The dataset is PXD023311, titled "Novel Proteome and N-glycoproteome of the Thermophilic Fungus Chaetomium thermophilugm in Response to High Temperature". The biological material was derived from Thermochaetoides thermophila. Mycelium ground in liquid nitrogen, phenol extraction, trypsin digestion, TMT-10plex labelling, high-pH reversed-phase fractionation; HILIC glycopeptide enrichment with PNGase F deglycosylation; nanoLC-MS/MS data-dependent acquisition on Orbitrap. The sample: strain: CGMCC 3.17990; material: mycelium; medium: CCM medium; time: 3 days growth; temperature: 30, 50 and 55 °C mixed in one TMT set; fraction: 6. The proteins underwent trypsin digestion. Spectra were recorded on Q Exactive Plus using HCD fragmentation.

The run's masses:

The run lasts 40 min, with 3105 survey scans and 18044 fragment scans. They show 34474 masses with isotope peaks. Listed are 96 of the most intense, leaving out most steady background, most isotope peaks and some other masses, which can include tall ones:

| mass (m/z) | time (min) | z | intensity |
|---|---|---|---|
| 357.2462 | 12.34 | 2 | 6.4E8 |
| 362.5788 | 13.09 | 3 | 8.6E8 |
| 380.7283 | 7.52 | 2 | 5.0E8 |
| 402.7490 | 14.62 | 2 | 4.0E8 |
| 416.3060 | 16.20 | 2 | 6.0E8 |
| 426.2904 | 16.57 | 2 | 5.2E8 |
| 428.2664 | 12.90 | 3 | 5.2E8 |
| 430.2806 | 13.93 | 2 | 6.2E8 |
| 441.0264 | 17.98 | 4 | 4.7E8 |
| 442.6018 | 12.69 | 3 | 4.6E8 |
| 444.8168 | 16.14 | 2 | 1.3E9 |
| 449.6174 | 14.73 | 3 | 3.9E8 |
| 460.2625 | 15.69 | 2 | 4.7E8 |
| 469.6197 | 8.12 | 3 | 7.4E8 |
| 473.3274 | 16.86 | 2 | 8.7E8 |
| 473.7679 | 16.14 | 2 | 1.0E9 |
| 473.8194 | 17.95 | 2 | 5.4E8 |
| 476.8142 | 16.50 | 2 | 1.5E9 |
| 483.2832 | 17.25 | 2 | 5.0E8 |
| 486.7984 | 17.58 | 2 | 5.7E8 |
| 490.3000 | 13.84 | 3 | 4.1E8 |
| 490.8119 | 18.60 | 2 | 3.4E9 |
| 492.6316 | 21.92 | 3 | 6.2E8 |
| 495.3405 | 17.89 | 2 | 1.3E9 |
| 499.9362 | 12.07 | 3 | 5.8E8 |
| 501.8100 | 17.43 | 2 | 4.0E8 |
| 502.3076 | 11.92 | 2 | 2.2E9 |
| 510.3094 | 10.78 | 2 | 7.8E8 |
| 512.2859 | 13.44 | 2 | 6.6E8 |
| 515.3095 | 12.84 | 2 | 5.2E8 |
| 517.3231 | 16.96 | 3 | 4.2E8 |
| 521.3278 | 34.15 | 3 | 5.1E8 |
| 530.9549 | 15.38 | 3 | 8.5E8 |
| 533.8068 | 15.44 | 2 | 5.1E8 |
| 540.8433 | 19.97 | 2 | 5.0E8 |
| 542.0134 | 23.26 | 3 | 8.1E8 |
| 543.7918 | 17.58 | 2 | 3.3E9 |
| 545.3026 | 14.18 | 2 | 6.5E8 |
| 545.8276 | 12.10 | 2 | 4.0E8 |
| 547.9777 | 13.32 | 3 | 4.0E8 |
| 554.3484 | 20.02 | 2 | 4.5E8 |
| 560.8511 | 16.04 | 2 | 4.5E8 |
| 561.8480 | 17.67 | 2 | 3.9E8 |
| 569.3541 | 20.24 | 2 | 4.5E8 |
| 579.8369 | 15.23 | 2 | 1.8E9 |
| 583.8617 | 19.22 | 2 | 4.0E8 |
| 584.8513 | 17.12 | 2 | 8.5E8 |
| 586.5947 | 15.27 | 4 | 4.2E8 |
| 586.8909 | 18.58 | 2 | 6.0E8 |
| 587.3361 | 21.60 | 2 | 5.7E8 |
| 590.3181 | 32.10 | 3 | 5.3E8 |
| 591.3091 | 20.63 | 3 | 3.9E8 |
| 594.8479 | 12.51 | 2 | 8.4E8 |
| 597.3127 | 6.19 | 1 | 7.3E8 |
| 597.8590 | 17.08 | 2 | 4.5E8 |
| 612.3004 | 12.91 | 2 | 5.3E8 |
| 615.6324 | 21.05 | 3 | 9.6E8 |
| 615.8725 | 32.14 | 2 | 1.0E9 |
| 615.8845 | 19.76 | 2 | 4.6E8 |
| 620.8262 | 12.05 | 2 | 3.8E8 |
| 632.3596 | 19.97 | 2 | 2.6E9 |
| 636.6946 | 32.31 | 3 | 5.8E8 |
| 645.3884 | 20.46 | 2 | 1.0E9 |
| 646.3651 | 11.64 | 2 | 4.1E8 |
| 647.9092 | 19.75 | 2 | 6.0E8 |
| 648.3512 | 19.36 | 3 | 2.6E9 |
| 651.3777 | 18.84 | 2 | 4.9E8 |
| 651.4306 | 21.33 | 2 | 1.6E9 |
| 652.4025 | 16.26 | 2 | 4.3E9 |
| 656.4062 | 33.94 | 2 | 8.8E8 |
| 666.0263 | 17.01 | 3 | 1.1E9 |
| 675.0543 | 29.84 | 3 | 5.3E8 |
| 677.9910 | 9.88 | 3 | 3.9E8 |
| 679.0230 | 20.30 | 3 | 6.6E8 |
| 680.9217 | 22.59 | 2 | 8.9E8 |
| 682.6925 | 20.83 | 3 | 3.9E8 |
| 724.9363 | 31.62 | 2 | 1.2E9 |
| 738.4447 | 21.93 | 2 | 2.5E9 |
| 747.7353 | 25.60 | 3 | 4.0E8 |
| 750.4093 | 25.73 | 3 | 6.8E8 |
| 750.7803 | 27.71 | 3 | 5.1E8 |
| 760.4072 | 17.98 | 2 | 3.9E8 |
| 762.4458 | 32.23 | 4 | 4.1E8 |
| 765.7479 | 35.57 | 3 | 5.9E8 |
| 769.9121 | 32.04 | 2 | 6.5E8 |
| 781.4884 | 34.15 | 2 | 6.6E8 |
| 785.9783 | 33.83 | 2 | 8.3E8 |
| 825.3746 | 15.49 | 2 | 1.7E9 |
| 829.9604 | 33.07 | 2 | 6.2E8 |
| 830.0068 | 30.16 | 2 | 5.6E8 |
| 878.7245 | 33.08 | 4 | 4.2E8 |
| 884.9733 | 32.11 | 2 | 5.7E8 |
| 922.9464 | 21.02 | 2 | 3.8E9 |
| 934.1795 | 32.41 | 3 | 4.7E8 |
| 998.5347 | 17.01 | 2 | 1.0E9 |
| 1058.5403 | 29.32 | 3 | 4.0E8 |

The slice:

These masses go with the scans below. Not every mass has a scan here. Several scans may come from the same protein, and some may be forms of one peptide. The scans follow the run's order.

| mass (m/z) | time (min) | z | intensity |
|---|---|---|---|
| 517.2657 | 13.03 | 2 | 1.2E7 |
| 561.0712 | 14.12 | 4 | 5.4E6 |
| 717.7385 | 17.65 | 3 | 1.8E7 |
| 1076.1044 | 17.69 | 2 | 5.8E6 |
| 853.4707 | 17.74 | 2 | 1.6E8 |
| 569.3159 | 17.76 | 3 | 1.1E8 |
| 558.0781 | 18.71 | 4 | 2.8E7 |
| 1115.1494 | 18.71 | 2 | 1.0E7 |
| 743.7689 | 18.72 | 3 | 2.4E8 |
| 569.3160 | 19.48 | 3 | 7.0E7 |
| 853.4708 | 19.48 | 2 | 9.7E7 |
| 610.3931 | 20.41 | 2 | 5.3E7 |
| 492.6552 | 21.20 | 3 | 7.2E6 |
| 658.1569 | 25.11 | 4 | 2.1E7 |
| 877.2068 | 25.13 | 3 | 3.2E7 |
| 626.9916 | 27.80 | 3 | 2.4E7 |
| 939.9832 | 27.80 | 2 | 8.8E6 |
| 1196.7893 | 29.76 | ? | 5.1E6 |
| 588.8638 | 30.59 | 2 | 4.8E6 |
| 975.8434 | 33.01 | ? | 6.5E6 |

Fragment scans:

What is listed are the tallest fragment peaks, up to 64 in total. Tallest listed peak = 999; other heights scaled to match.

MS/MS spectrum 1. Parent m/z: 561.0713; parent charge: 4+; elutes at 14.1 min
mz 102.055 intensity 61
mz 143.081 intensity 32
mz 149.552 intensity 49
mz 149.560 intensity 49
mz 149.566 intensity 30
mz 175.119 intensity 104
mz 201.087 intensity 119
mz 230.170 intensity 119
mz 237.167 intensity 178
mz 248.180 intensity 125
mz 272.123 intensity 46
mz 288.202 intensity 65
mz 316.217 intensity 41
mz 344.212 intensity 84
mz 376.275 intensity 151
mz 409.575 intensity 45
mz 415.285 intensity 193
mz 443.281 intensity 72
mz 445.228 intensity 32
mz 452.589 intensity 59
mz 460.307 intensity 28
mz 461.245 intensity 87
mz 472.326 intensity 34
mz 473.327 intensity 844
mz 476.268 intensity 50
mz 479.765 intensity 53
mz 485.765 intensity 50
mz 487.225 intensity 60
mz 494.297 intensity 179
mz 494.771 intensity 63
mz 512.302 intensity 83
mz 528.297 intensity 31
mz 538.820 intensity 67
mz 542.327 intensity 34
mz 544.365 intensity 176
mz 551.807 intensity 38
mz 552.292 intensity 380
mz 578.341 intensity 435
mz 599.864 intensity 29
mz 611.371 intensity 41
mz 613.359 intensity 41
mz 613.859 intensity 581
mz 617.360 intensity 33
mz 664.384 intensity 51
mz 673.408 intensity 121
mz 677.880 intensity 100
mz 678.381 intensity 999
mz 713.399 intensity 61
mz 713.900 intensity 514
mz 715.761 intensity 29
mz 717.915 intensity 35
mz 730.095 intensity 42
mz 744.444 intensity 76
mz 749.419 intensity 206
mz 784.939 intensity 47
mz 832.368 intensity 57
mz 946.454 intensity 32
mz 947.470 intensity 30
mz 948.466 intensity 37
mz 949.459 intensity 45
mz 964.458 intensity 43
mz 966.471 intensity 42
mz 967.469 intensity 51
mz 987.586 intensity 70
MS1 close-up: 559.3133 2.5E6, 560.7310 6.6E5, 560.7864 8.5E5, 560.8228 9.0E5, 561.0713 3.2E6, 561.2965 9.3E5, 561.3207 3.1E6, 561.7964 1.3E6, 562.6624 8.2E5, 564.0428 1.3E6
Plausible peptides:
  [TMT6plex]-K[TMT6plex]EEAAPAAEAAAEAPK[TMT6plex] | near certain, 99%
Annotated peaks:
* 376.275 = y1 +K[TMT6plex]
* 473.327 = y2 +P
* 237.167 = y2++
* 544.365 = y3 +A
* 673.408 = y4 +E
* 744.444 = y5 +A
* 987.586 = b5
* 494.297 = b5++
* 578.341 = b7++ +PA
* 613.859 = b8++ +A
* 678.381 = b9++ +E
* 713.900 = b10++ +A
* 749.419 = b11++ +A
* 784.939 = b12++ +A
* 143.081 = internal AA
* 201.087 = internal EA
* 272.123 = internal EAA
* 102.055 = imm. E
* 230.170 = whole tag

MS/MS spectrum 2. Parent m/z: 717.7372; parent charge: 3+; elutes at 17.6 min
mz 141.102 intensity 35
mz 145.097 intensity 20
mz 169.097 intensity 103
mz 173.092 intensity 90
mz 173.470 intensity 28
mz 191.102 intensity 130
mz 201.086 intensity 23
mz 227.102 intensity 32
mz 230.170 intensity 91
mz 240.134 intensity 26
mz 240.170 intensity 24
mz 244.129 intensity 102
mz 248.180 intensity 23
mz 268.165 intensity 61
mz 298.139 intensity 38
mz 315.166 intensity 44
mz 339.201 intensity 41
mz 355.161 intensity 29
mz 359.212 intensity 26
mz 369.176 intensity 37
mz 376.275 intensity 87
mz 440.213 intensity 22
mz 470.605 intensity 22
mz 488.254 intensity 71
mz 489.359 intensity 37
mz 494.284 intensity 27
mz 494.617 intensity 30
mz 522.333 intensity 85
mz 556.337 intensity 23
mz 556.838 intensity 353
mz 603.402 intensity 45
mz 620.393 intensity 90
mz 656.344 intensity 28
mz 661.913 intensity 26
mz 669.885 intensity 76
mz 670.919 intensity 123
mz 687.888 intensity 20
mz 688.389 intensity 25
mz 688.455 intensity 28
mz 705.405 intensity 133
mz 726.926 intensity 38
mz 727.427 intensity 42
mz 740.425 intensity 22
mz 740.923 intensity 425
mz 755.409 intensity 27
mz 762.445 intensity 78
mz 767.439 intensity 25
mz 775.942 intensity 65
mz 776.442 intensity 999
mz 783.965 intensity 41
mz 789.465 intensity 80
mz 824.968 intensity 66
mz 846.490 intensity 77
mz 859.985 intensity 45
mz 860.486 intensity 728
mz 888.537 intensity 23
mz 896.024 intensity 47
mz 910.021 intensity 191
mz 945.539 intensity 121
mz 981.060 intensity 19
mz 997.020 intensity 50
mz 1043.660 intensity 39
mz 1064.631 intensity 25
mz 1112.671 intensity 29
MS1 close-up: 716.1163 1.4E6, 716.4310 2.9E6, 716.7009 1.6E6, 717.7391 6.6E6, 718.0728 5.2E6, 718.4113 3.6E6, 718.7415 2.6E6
Plausible peptides:
  [TMT6plex]-EEPAVK[TMT6plex]PEAAAPAVAATA | near certain, 99%
Annotated peaks:
* 191.102 = y2 +TA
* 359.212 = b1 +[TMT6plex]-E
* 488.254 = b2 +E
* 656.344 = b4 +PA
* 755.409 = b5 +V
* 1112.671 = b6 +K[TMT6plex]
* 556.838 = b6++
* 669.885 = b8++ +PE
* 705.405 = b9++ +A
* 740.923 = b10++ +A
* 776.442 = b11++ +A
* 824.968 = b12++ +P
* 860.486 = b13++ +A
* 910.021 = b14++ +V
* 945.539 = b15++ +A
* 981.060 = b16++ +A
* 173.092 = y2-H2O
* 244.129 = y3-H2O
* 315.166 = y4-H2O
* 767.439 = b11-H2O++
* 141.102 = internal PA-CO
* 169.097 = internal PA
* 201.086 = internal EA
* 227.102 = internal EP
* 240.134 = internal AAP
* 268.165 = internal PAV
* 298.139 = internal EPA
* 339.201 = internal APAV
* 369.176 = internal PEAA
* 440.213 = internal PEAAA
* 230.170 = whole tag

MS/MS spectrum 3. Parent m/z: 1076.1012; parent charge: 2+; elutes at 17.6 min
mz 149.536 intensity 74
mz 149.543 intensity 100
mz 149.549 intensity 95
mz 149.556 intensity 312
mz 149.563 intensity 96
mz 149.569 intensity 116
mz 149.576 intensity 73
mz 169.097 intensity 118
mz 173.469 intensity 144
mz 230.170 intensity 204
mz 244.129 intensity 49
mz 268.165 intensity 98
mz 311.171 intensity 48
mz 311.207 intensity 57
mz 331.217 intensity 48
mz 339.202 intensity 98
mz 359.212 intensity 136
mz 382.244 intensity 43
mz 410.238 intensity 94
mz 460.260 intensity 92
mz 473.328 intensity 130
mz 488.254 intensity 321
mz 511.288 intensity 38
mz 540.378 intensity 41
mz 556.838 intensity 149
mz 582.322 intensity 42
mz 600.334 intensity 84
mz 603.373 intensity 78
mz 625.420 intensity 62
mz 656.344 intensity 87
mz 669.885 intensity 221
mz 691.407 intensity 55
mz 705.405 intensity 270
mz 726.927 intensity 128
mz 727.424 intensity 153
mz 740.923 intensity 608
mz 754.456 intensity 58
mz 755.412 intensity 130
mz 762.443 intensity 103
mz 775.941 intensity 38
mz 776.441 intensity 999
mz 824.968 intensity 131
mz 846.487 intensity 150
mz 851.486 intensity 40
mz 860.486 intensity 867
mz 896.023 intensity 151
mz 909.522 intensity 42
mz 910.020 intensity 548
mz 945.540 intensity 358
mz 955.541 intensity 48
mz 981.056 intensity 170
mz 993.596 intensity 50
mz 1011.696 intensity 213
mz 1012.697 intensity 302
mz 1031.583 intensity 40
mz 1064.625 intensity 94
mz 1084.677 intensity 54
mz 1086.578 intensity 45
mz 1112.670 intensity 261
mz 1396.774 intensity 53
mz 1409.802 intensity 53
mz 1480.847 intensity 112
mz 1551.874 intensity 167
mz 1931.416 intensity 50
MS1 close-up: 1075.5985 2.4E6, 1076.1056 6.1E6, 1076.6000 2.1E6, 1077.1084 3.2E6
Same neutral mass as scan 2, at another charge and at about the same time. Shared peaks include scan 2's b9++, b10++, b11++, b12++, b13++, b14++, b15++ and b16++.
Plausible peptides:
  [TMT6plex]-EEPAVK[TMT6plex]PEAAAPAVAATA | near certain, 99%
Annotated peaks:
* 600.334 = y7
* 359.212 = b1 +[TMT6plex]-E
* 488.254 = b2 +E
* 656.344 = b4 +PA
* 755.412 = b5 +V
* 1112.670 = b6 +K[TMT6plex]
* 1409.802 = b9 +PEA
* 705.405 = b9++
* 1480.847 = b10 +A
* 740.923 = b10++
* 1551.874 = b11 +A
* 776.441 = b11++
* 824.968 = b12++ +P
* 860.486 = b13++ +A
* 910.020 = b14++ +V
* 945.540 = b15++ +A
* 981.056 = b16++ +A
* 1031.583 = b17++ +T
* 244.129 = y3-H2O
* 582.322 = y7-H2O
* 851.486 = b13-H2O++
* 331.217 = a1
* 460.260 = a2
* 1084.677 = a6
* 169.097 = internal PA
* 268.165 = internal PAV
* 311.171 = internal AAAP
* 339.202 = internal APAV
* 410.238 = internal PAVAA
* 511.288 = internal PAVAAT
* 625.420 = internal PAVK[TMT6plex]
* 230.170 = whole tag

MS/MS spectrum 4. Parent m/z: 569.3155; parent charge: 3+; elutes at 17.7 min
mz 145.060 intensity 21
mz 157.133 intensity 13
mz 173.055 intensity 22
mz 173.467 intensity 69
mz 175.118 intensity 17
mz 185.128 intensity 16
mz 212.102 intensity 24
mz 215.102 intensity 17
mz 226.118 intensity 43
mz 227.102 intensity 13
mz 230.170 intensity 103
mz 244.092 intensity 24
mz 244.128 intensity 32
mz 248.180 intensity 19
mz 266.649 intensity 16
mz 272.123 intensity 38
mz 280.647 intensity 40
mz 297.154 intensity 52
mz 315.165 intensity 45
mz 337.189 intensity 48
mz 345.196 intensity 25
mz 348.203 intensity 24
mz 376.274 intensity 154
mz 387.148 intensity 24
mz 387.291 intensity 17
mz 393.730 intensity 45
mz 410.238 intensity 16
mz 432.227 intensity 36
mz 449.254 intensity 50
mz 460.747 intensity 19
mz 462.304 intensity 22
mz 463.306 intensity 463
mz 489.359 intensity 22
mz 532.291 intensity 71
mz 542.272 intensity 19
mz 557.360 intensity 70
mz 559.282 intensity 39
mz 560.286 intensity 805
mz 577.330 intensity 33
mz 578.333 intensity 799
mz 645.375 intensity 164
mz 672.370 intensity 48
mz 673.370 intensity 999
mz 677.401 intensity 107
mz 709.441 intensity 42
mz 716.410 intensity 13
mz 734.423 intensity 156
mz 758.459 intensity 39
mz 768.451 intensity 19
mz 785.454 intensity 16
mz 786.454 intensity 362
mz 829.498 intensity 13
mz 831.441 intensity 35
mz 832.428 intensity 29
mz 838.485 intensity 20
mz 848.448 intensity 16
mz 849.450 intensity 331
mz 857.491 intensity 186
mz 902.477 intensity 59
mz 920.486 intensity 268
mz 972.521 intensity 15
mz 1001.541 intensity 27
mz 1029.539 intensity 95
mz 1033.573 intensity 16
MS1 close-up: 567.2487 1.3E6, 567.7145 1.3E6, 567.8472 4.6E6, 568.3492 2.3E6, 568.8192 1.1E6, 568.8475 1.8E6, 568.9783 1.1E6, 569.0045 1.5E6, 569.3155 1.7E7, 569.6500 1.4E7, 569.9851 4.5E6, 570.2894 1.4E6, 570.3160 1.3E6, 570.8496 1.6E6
Plausible peptides:
  [TMT6plex]-DSQILAN[Deamidated]GVDSK[TMT6plex] | near certain, 99%
Annotated peaks:
* 376.274 = y1 +K[TMT6plex]
* 463.306 = y2 +S
* 578.333 = y3 +D
* 677.401 = y4 +V
* 734.423 = y5 +G
* 849.450 = y6 +N[Deamidated]
* 920.486 = y7 +A
* 460.747 = y7++
* 1033.573 = y8 +L
* 345.196 = b1 +[TMT6plex]-D
* 432.227 = b2 +S
* 560.286 = b3 +Q
* 673.370 = b4 +I
* 786.454 = b5 +L
* 857.491 = b6 +A
* 972.521 = b7 +N[Deamidated]
* 1029.539 = b8 +G
* 716.410 = y5-H2O
* 831.441 = y6-H2O
* 832.428 = y6-NH3
* 902.477 = y7-H2O
* 672.370 = y11-H2O++
* 542.272 = b3-H2O
* 532.291 = a3
* 645.375 = a4
* 758.459 = a5
* 829.498 = a6
* 1001.541 = a8
* 145.060 = internal N[Deamidated]G-CO
* 157.133 = internal LA-CO
* 173.055 = internal N[Deamidated]G
* 185.128 = internal LA
* 215.102 = internal VD
* 244.092 = internal AN[Deamidated]G
* 272.123 = internal N[Deamidated]GV
* 387.148 = internal N[Deamidated]GVD
* 230.170 = whole tag

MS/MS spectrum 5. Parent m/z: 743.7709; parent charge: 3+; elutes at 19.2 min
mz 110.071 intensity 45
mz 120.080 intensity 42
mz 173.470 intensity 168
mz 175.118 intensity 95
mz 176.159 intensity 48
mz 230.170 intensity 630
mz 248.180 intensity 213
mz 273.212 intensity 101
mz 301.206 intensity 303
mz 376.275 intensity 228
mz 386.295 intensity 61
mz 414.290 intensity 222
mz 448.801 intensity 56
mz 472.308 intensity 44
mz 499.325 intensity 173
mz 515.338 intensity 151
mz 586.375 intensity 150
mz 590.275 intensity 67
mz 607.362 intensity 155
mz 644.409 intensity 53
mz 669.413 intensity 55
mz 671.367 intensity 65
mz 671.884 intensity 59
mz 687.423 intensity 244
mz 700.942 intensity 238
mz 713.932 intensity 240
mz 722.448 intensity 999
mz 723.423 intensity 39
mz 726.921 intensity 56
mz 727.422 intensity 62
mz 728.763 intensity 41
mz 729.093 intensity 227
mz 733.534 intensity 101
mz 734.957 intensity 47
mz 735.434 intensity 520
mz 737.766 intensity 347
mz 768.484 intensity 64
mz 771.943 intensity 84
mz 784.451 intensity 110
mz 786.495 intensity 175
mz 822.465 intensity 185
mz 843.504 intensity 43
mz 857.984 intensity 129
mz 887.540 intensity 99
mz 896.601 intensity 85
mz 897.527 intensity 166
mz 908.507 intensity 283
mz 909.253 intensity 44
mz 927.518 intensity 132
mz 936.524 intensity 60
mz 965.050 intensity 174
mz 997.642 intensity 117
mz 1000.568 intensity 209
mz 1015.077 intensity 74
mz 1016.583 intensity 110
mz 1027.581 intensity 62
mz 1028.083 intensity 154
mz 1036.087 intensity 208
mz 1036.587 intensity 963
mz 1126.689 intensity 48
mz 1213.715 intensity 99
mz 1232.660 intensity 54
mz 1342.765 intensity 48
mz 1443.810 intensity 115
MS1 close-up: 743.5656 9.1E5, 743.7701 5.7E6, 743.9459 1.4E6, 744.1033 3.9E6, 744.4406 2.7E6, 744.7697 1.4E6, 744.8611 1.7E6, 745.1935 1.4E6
Plausible peptides:
  [TMT6plex]-ALTATVTESETYK[TMT6plex]K[TMT6plex] | near certain, 99%
Annotated peaks:
* 376.275 = y1 +K[TMT6plex]
* 733.534 = y2 +K[TMT6plex]
* 896.601 = y3 +Y
* 448.801 = y3++
* 997.642 = y4 +T
* 499.325 = y4++
* 1126.689 = y5 +E
* 1213.715 = y6 +S
* 607.362 = y6++
* 1342.765 = y7 +E
* 671.884 = y7++
* 1443.810 = y8 +T
* 771.943 = y9++ +V
* 822.465 = y10++ +T
* 857.984 = y11++ +A
* 908.507 = y12++ +T
* 965.050 = y13++ +L
* 301.206 = b1 +[TMT6plex]-A
* 414.290 = b2 +L
* 515.338 = b3 +T
* 586.375 = b4 +A
* 687.423 = b5 +T
* 786.495 = b6 +V
* 887.540 = b7 +T
* 1016.583 = b8 +E
* 1232.660 = b10 +SE
* 927.518 = b13++ +TYK[TMT6plex]
* 669.413 = b5-H2O
* 768.484 = b6-H2O
* 273.212 = a1
* 386.295 = a2
* 737.766 = precursor-H2O+++
* 230.170 = whole tag

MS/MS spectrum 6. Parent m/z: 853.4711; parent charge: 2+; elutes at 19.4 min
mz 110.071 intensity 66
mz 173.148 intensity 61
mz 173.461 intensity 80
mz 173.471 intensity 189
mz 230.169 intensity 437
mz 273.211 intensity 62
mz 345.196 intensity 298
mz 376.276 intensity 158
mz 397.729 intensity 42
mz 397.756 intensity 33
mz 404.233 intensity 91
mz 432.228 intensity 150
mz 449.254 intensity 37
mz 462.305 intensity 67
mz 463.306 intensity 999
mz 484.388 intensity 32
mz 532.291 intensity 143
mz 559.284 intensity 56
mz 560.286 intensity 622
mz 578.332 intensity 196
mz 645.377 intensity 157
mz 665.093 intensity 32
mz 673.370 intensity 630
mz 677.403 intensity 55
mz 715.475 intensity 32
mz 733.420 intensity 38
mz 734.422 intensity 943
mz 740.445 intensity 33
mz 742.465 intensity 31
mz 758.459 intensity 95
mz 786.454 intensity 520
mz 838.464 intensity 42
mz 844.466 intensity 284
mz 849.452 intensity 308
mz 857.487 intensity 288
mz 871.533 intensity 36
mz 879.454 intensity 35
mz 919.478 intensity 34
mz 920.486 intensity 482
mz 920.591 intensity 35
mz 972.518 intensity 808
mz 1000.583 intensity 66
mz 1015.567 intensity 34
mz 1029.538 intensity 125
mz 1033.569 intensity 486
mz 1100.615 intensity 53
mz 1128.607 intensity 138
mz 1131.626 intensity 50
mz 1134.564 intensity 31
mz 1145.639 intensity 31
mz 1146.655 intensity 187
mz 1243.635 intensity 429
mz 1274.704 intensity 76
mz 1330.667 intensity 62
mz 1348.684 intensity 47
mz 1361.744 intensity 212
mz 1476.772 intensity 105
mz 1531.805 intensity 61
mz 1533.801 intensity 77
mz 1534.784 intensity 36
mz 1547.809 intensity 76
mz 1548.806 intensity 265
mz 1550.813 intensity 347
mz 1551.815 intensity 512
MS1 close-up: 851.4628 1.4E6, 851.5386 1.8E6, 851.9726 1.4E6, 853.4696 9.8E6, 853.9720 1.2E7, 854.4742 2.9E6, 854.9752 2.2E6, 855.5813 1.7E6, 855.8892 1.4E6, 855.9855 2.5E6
The same neutral mass as scan 4, at another charge, but 2 min later. Recurring here: scan 4's y1, y2, y3, y4, y5, y6, y7 and y8.
Plausible peptides:
  [TMT6plex]-DSQILAN[Deamidated]GVDSK[TMT6plex] | near certain, 99%
Annotated peaks:
* 376.276 = y1 +K[TMT6plex]
* 463.306 = y2 +S
* 578.332 = y3 +D
* 677.403 = y4 +V
* 734.422 = y5 +G
* 849.452 = y6 +N[Deamidated]
* 920.486 = y7 +A
* 1033.569 = y8 +L
* 1146.655 = y9 +I
* 1274.704 = y10 +Q
* 1361.744 = y11 +S
* 345.196 = b1 +[TMT6plex]-D
* 432.228 = b2 +S
* 560.286 = b3 +Q
* 673.370 = b4 +I
* 786.454 = b5 +L
* 857.487 = b6 +A
* 972.518 = b7 +N[Deamidated]
* 1029.538 = b8 +G
* 1128.607 = b9 +V
* 1243.635 = b10 +D
* 1330.667 = b11 +S
* 1015.567 = y8-H2O
* 404.233 = a2
* 532.291 = a3
* 645.377 = a4
* 758.459 = a5
* 1100.615 = a9
* 844.466 = precursor-H2O++
* 230.169 = whole tag

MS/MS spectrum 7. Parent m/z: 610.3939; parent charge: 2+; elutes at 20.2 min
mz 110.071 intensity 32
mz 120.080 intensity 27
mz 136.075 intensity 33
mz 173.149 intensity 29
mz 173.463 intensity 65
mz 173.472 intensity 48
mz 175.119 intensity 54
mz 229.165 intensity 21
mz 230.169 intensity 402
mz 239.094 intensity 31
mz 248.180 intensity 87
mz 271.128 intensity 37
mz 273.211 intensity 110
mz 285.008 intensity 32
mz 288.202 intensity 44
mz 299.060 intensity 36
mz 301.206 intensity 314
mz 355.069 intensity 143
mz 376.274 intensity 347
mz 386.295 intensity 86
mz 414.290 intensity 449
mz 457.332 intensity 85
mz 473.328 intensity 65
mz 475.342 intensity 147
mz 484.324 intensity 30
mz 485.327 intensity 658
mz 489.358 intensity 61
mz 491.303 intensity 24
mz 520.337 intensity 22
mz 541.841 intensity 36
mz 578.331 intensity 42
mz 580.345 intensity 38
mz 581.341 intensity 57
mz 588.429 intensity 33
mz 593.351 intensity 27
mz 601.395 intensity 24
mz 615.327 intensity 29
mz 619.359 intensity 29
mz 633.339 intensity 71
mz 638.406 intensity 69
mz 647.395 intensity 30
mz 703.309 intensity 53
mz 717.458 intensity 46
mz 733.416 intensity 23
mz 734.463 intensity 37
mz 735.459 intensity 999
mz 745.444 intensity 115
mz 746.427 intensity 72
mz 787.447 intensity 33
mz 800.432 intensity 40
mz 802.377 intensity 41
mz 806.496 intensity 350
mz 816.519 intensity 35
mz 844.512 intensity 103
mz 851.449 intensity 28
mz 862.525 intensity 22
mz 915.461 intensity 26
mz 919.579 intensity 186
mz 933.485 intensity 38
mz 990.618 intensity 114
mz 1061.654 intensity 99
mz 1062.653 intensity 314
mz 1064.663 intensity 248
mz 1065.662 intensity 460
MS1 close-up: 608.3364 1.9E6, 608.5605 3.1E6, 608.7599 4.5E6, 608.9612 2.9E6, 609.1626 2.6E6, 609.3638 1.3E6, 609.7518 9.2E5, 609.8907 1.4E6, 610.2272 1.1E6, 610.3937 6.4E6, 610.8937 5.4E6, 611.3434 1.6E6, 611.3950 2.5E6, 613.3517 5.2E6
Plausible peptides:
  [TMT6plex]-ALAPYVK[TMT6plex] | near certain, 99%
Annotated peaks:
* 376.274 = y1 +K[TMT6plex]
* 475.342 = y2 +V
* 638.406 = y3 +Y
* 735.459 = y4 +P
* 806.496 = y5 +A
* 919.579 = y6 +L
* 301.206 = b1 +[TMT6plex]-A
* 414.290 = b2 +L
* 485.327 = b3 +A
* 745.444 = b5 +PY
* 844.512 = b6 +V
* 273.211 = a1
* 386.295 = a2
* 457.332 = a3
* 816.519 = a6
* 136.075 = imm. Y
* 230.169 = whole tag

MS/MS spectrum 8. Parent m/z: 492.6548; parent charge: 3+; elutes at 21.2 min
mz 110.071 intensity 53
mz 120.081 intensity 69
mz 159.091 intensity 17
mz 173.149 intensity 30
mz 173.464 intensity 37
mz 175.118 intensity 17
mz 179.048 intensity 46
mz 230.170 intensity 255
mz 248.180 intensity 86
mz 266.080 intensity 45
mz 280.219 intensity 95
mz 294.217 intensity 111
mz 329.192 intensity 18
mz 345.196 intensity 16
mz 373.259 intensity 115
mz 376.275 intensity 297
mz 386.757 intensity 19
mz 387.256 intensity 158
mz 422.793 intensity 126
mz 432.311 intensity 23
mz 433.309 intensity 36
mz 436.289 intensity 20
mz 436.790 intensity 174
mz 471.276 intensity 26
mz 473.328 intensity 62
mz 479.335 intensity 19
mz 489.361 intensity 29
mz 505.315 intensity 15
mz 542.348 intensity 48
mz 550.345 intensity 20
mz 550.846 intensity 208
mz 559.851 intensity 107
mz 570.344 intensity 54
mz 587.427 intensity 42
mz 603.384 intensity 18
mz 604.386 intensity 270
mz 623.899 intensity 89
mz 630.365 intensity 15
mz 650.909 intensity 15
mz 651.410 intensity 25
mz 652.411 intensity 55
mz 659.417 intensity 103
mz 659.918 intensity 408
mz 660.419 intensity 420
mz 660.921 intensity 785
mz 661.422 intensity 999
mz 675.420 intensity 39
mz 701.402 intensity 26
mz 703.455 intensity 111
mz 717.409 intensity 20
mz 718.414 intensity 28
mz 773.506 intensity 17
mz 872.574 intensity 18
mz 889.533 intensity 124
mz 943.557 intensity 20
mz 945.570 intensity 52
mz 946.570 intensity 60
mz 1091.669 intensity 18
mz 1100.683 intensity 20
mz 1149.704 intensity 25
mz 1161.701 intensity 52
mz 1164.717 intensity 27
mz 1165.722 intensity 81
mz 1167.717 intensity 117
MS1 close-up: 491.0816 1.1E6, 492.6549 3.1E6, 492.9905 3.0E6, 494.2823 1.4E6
Plausible peptides:
  [TMT6plex]-K[TMT6plex]ADVDLK[TMT6plex] | likely, 80%
Annotated peaks:
* 376.275 = y1 +K[TMT6plex]
* 489.361 = y2 +L
* 604.386 = y3 +D
* 703.455 = y4 +V
* 889.533 = y6 +AD
* 587.427 = b1 +[TMT6plex]-K[TMT6plex]
* 294.217 = b1++
* 773.506 = b3 +AD
* 387.256 = b3++
* 872.574 = b4 +V
* 436.790 = b4++
* 1100.683 = b6 +DL
* 550.846 = b6++

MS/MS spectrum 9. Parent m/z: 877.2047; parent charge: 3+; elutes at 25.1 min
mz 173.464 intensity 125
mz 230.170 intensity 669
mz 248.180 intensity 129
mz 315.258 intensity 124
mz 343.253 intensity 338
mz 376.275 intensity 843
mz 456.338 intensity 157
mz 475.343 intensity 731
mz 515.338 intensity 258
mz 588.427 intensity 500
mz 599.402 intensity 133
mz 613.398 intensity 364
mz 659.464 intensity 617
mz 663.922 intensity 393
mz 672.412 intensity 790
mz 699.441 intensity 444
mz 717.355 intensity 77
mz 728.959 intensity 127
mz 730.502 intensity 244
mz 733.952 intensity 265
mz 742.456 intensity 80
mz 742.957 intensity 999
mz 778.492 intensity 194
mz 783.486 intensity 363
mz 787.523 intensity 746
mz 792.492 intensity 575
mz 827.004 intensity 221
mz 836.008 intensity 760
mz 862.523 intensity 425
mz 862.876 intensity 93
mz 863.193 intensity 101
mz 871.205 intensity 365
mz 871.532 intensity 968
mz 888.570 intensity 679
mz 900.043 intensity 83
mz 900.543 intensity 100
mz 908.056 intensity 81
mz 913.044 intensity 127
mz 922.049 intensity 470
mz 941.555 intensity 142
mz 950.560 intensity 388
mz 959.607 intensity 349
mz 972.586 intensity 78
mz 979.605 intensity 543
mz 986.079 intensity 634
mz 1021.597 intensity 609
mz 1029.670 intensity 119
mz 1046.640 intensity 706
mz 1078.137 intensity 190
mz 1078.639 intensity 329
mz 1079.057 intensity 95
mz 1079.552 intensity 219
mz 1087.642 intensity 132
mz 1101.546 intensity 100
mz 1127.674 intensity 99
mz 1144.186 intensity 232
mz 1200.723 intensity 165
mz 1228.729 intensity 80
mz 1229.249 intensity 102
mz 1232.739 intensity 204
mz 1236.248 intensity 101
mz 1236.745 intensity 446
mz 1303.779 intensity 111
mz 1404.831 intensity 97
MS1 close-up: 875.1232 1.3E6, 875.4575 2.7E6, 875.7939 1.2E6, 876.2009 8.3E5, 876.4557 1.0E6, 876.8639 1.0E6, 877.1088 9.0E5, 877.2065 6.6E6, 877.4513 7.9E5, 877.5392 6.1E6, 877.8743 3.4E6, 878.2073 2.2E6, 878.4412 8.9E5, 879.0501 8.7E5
Plausible peptides:
  [TMT6plex]-LLTDK[TMT6plex]PVTASVSATGAAIVK[TMT6plex] | near certain, 99%
Annotated peaks:
* 376.275 = y1 +K[TMT6plex]
* 475.343 = y2 +V
* 588.427 = y3 +I
* 659.464 = y4 +A
* 730.502 = y5 +A
* 787.523 = y6 +G
* 888.570 = y7 +T
* 959.607 = y8 +A
* 1046.640 = y9 +S
* 1232.739 = y11 +SV
* 1303.779 = y12 +A
* 1404.831 = y13 +T
* 979.605 = y16++ +K[TMT6plex]PV
* 1087.642 = y18++ +TD
* 1144.186 = y19++ +L
* 343.253 = b1 +[TMT6plex]-L
* 456.338 = b2 +L
* 672.412 = b4 +TD
* 1029.670 = b5 +K[TMT6plex]
* 515.338 = b5++
* 613.398 = b7++ +PV
* 663.922 = b8++ +T
* 699.441 = b9++ +A
* 742.957 = b10++ +S
* 792.492 = b11++ +V
* 836.008 = b12++ +S
* 871.532 = b13++ +A
* 922.049 = b14++ +T
* 950.560 = b15++ +G
* 986.079 = b16++ +A
* 1021.597 = b17++ +A
* 1078.137 = b18++ +I
* 1127.674 = b19++ +V
* 1078.639 = y18-H2O++
* 733.952 = b10-H2O++
* 783.486 = b11-H2O++
* 827.004 = b12-H2O++
* 862.523 = b13-H2O++
* 913.044 = b14-H2O++
* 941.555 = b15-H2O++
* 315.258 = a1
* 871.205 = precursor-H2O+++
* 230.170 = whole tag

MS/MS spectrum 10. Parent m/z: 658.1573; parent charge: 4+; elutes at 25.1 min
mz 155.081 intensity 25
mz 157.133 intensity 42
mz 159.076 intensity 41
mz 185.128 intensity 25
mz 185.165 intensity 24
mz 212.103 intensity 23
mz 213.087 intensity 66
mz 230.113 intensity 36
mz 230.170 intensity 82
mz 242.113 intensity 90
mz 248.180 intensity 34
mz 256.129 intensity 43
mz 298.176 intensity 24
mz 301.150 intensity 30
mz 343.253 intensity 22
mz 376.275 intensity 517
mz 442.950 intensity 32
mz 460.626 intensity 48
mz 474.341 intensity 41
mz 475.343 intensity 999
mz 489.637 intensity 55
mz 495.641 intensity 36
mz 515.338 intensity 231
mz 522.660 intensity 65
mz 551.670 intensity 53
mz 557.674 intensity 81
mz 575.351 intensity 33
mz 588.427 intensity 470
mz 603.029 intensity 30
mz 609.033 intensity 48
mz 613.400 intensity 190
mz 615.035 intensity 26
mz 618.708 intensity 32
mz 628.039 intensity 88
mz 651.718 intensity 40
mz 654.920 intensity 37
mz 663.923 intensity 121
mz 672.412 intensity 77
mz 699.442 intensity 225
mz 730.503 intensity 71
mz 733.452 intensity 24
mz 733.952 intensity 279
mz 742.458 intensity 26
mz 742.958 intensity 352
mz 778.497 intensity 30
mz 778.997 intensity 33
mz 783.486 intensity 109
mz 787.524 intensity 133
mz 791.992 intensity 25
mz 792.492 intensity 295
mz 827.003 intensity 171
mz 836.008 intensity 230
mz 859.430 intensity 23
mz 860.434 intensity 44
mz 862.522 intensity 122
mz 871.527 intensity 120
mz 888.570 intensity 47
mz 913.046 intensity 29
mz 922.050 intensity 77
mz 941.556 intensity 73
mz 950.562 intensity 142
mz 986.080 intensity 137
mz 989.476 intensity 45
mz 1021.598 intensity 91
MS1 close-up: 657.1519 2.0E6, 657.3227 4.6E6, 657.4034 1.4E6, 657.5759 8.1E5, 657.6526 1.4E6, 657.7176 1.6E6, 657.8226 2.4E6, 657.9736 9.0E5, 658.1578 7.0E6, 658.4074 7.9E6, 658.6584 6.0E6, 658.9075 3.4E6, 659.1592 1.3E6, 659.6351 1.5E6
Same neutral mass as scan 9, at another charge and at about the same time. The peaks in common include scan 9's b16++, b17++, y1, y2, y3, y5, y6 and y7.
Plausible peptides:
  [TMT6plex]-LLTDK[TMT6plex]PVTASVSATGAAIVK[TMT6plex] | near certain, 99%
Annotated peaks:
* 376.275 = y1 +K[TMT6plex]
* 475.343 = y2 +V
* 588.427 = y3 +I
* 730.503 = y5 +AA
* 787.524 = y6 +G
* 888.570 = y7 +T
* 343.253 = b1 +[TMT6plex]-L
* 672.412 = b4 +LTD
* 515.338 = b5++ +K[TMT6plex]
* 613.400 = b7++ +PV
* 663.923 = b8++ +T
* 699.442 = b9++ +A
* 742.958 = b10++ +S
* 792.492 = b11++ +V
* 836.008 = b12++ +S
* 871.527 = b13++ +A
* 922.050 = b14++ +T
* 950.562 = b15++ +G
* 986.080 = b16++ +A
* 1021.598 = b17++ +A
* 654.920 = b8-H2O++
* 733.952 = b10-H2O++
* 783.486 = b11-H2O++
* 827.003 = b12-H2O++
* 862.522 = b13-H2O++
* 913.046 = b14-H2O++
* 941.556 = b15-H2O++
* 157.133 = internal AI-CO
* 159.076 = internal AS
* 185.128 = internal AI
* 212.103 = internal ATG-H2O
* 230.113 = internal ATG
* 298.176 = internal PVT
* 301.150 = internal ATGA
* 230.170 = whole tag

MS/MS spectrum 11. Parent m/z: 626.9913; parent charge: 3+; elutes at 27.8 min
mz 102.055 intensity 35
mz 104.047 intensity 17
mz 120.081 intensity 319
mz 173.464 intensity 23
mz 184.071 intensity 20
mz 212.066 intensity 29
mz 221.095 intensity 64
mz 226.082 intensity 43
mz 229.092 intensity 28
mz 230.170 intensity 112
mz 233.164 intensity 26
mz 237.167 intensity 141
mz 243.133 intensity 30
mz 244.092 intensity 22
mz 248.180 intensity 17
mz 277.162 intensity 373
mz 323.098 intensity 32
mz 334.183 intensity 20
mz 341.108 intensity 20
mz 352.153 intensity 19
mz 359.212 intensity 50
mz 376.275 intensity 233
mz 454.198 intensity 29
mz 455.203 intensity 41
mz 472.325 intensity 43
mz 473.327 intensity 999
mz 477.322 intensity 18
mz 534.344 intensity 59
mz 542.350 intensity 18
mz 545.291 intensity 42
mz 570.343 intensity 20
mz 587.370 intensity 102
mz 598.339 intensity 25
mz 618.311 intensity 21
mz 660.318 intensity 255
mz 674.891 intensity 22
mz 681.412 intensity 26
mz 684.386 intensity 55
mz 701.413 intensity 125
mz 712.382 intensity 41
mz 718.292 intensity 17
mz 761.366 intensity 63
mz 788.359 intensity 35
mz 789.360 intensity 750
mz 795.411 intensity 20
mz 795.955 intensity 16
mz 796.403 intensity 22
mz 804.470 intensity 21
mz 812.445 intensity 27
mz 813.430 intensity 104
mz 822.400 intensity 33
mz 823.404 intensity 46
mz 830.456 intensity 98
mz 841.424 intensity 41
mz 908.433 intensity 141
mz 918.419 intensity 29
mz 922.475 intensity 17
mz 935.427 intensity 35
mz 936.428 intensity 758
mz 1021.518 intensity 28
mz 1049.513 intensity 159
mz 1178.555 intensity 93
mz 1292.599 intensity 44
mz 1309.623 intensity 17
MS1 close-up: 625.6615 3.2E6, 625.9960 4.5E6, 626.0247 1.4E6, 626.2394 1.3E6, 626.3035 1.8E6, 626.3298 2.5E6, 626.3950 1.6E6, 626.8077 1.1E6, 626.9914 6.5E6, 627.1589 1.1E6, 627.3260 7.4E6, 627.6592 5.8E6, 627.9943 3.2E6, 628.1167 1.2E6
Plausible peptides:
  [TMT6plex]-EWDEFIENNPK[TMT6plex] | near certain, 99%
Annotated peaks:
* 376.275 = y1 +K[TMT6plex]
* 473.327 = y2 +P
* 237.167 = y2++
* 587.370 = y3 +N
* 701.413 = y4 +N
* 830.456 = y5 +E
* 359.212 = b1 +[TMT6plex]-E
* 545.291 = b2 +W
* 660.318 = b3 +D
* 789.360 = b4 +E
* 936.428 = b5 +F
* 1049.513 = b6 +I
* 1178.555 = b7 +E
* 1292.599 = b8 +N
* 570.343 = y3-NH3
* 684.386 = y4-NH3
* 812.445 = y5-H2O
* 813.430 = y5-NH3
* 918.419 = b5-H2O
* 761.366 = a4
* 908.433 = a5
* 1021.518 = a6
* 226.082 = internal EN-H2O
* 229.092 = internal NN
* 243.133 = internal IE
* 244.092 = internal EN
* 102.055 = imm. E
* 120.081 = imm. F
* 230.170 = whole tag
Probably mixed in: [TMT6plex]-LC[Carbamidomethyl]DFGVSGEFGTK[TMT6plex], charge 3, m/z 625.66; its peaks: y2 477.322, y3 534.344, b3 618.311, y4 681.412, b5 822.400

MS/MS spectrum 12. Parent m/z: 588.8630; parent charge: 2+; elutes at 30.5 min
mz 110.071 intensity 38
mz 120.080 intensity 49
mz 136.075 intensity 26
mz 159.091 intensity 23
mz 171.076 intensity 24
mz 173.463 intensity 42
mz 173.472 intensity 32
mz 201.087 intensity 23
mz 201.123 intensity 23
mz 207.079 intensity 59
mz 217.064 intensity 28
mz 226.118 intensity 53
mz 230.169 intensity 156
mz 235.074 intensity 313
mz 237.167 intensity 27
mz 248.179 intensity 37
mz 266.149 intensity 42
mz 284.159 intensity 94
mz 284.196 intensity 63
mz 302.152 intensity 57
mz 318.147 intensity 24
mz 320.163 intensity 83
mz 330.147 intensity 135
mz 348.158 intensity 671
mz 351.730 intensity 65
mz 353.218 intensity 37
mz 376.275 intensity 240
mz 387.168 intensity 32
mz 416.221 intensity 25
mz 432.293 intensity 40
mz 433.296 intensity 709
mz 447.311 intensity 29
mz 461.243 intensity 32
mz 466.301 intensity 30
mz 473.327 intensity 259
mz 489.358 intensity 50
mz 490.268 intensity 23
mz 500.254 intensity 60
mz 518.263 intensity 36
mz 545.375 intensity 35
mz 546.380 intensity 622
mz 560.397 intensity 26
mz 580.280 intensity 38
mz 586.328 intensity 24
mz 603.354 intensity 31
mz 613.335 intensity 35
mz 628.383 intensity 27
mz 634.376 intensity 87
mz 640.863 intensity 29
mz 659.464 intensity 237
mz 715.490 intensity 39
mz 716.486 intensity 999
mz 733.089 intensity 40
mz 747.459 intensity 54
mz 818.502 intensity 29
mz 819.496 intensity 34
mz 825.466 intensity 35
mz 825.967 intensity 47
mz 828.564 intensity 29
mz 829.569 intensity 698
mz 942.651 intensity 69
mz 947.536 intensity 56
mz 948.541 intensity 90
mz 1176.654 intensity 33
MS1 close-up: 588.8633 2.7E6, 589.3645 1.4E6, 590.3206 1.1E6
Plausible peptides:
  M[Oxidation]SILGLLGK[TMT6plex] | near certain, 99%
Annotated peaks:
* 376.275 = y1 +K[TMT6plex]
* 433.296 = y2 +G
* 546.380 = y3 +L
* 659.464 = y4 +L
* 716.486 = y5 +G
* 829.569 = y6 +L
* 942.651 = y7 +I
* 235.074 = b2 +M[Oxidation]S
* 348.158 = b3 +I
* 461.243 = b4 +L
* 518.263 = b5 +G
* 171.076 = b2-CH4SO
* 217.064 = b2-H2O
* 284.159 = b3-CH4SO
* 330.147 = b3-H2O
* 500.254 = b5-H2O
* 613.335 = b6-H2O
* 207.079 = a2
* 320.163 = a3
* 490.268 = a5
* 201.123 = internal SI
* 284.196 = internal ILG
* 230.169 = whole tag

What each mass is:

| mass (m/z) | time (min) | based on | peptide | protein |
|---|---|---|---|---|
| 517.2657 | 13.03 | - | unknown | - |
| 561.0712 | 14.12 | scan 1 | [TMT6plex]-K[TMT6plex]EEAAPAAEAAAEAPK[TMT6plex] | Meiotic expression up-regulated protein 6 PH domain-containing protein (G0SHV9) |
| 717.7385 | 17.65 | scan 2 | [TMT6plex]-EEPAVK[TMT6plex]PEAAAPAVAATA | Meiotic expression up-regulated protein 6 PH domain-containing protein (G0SHV9) |
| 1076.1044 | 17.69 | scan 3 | [TMT6plex]-EEPAVK[TMT6plex]PEAAAPAVAATA | Meiotic expression up-regulated protein 6 PH domain-containing protein (G0SHV9) |
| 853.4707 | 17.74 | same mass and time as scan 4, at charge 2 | [TMT6plex]-DSQILAN[Deamidated]GVDSK[TMT6plex] | Putative ribosomal protein (G0S6J7) |
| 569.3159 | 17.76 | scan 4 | [TMT6plex]-DSQILAN[Deamidated]GVDSK[TMT6plex] | Putative ribosomal protein (G0S6J7) |
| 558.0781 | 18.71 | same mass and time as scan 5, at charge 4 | [TMT6plex]-ALTATVTESETYK[TMT6plex]K[TMT6plex] | Meiotic expression up-regulated protein 6 PH domain-containing protein (G0SHV9) |
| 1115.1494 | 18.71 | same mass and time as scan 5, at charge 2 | [TMT6plex]-ALTATVTESETYK[TMT6plex]K[TMT6plex] | Meiotic expression up-regulated protein 6 PH domain-containing protein (G0SHV9) |
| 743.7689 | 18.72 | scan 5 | [TMT6plex]-ALTATVTESETYK[TMT6plex]K[TMT6plex] | Meiotic expression up-regulated protein 6 PH domain-containing protein (G0SHV9) |
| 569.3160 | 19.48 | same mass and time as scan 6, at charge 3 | [TMT6plex]-DSQILAN[Deamidated]GVDSK[TMT6plex] | Putative ribosomal protein (G0S6J7) |
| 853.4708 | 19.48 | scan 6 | [TMT6plex]-DSQILAN[Deamidated]GVDSK[TMT6plex] | Putative ribosomal protein (G0S6J7) |
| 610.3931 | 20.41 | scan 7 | [TMT6plex]-ALAPYVK[TMT6plex] | CTHT_0041430 |
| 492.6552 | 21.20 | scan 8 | [TMT6plex]-K[TMT6plex]ADVDLK[TMT6plex] (uncertain) | Putative ribosomal protein (G0S6J7), if the peptide is right |
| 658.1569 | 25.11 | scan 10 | [TMT6plex]-LLTDK[TMT6plex]PVTASVSATGAAIVK[TMT6plex] | CTHT_0041430 |
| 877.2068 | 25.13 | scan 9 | [TMT6plex]-LLTDK[TMT6plex]PVTASVSATGAAIVK[TMT6plex] | CTHT_0041430 |
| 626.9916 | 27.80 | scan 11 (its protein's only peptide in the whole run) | [TMT6plex]-EWDEFIENNPK[TMT6plex] | TAP42-like protein (G0S579) (rests on one peptide) |
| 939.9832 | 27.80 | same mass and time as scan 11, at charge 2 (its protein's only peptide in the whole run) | [TMT6plex]-EWDEFIENNPK[TMT6plex] | TAP42-like protein (G0S579) (rests on one peptide) |
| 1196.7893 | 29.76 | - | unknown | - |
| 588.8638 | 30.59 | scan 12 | M[Oxidation]SILGLLGK[TMT6plex] | Meiotic expression up-regulated protein 6 PH domain-containing protein (G0SHV9) |
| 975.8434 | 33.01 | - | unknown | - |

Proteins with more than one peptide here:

- Scans 1, 2, 3, 5 and 12: 4 peptides of Meiotic expression up-regulated protein 6 PH domain-containing protein (CTHT_0073550, G0SHV9, Chaetomium thermophilum). These scans cover residues 203-216, 294-302, 326-341 and 561-578 of its 578 residues.
- Scans 7, 9 and 10: 2 peptides of F-actin-capping protein subunit alpha (CTHT_0041430, P9WF01, Chaetomium thermophilum). These scans cover residues 120-126 and 195-214 of its 274 residues.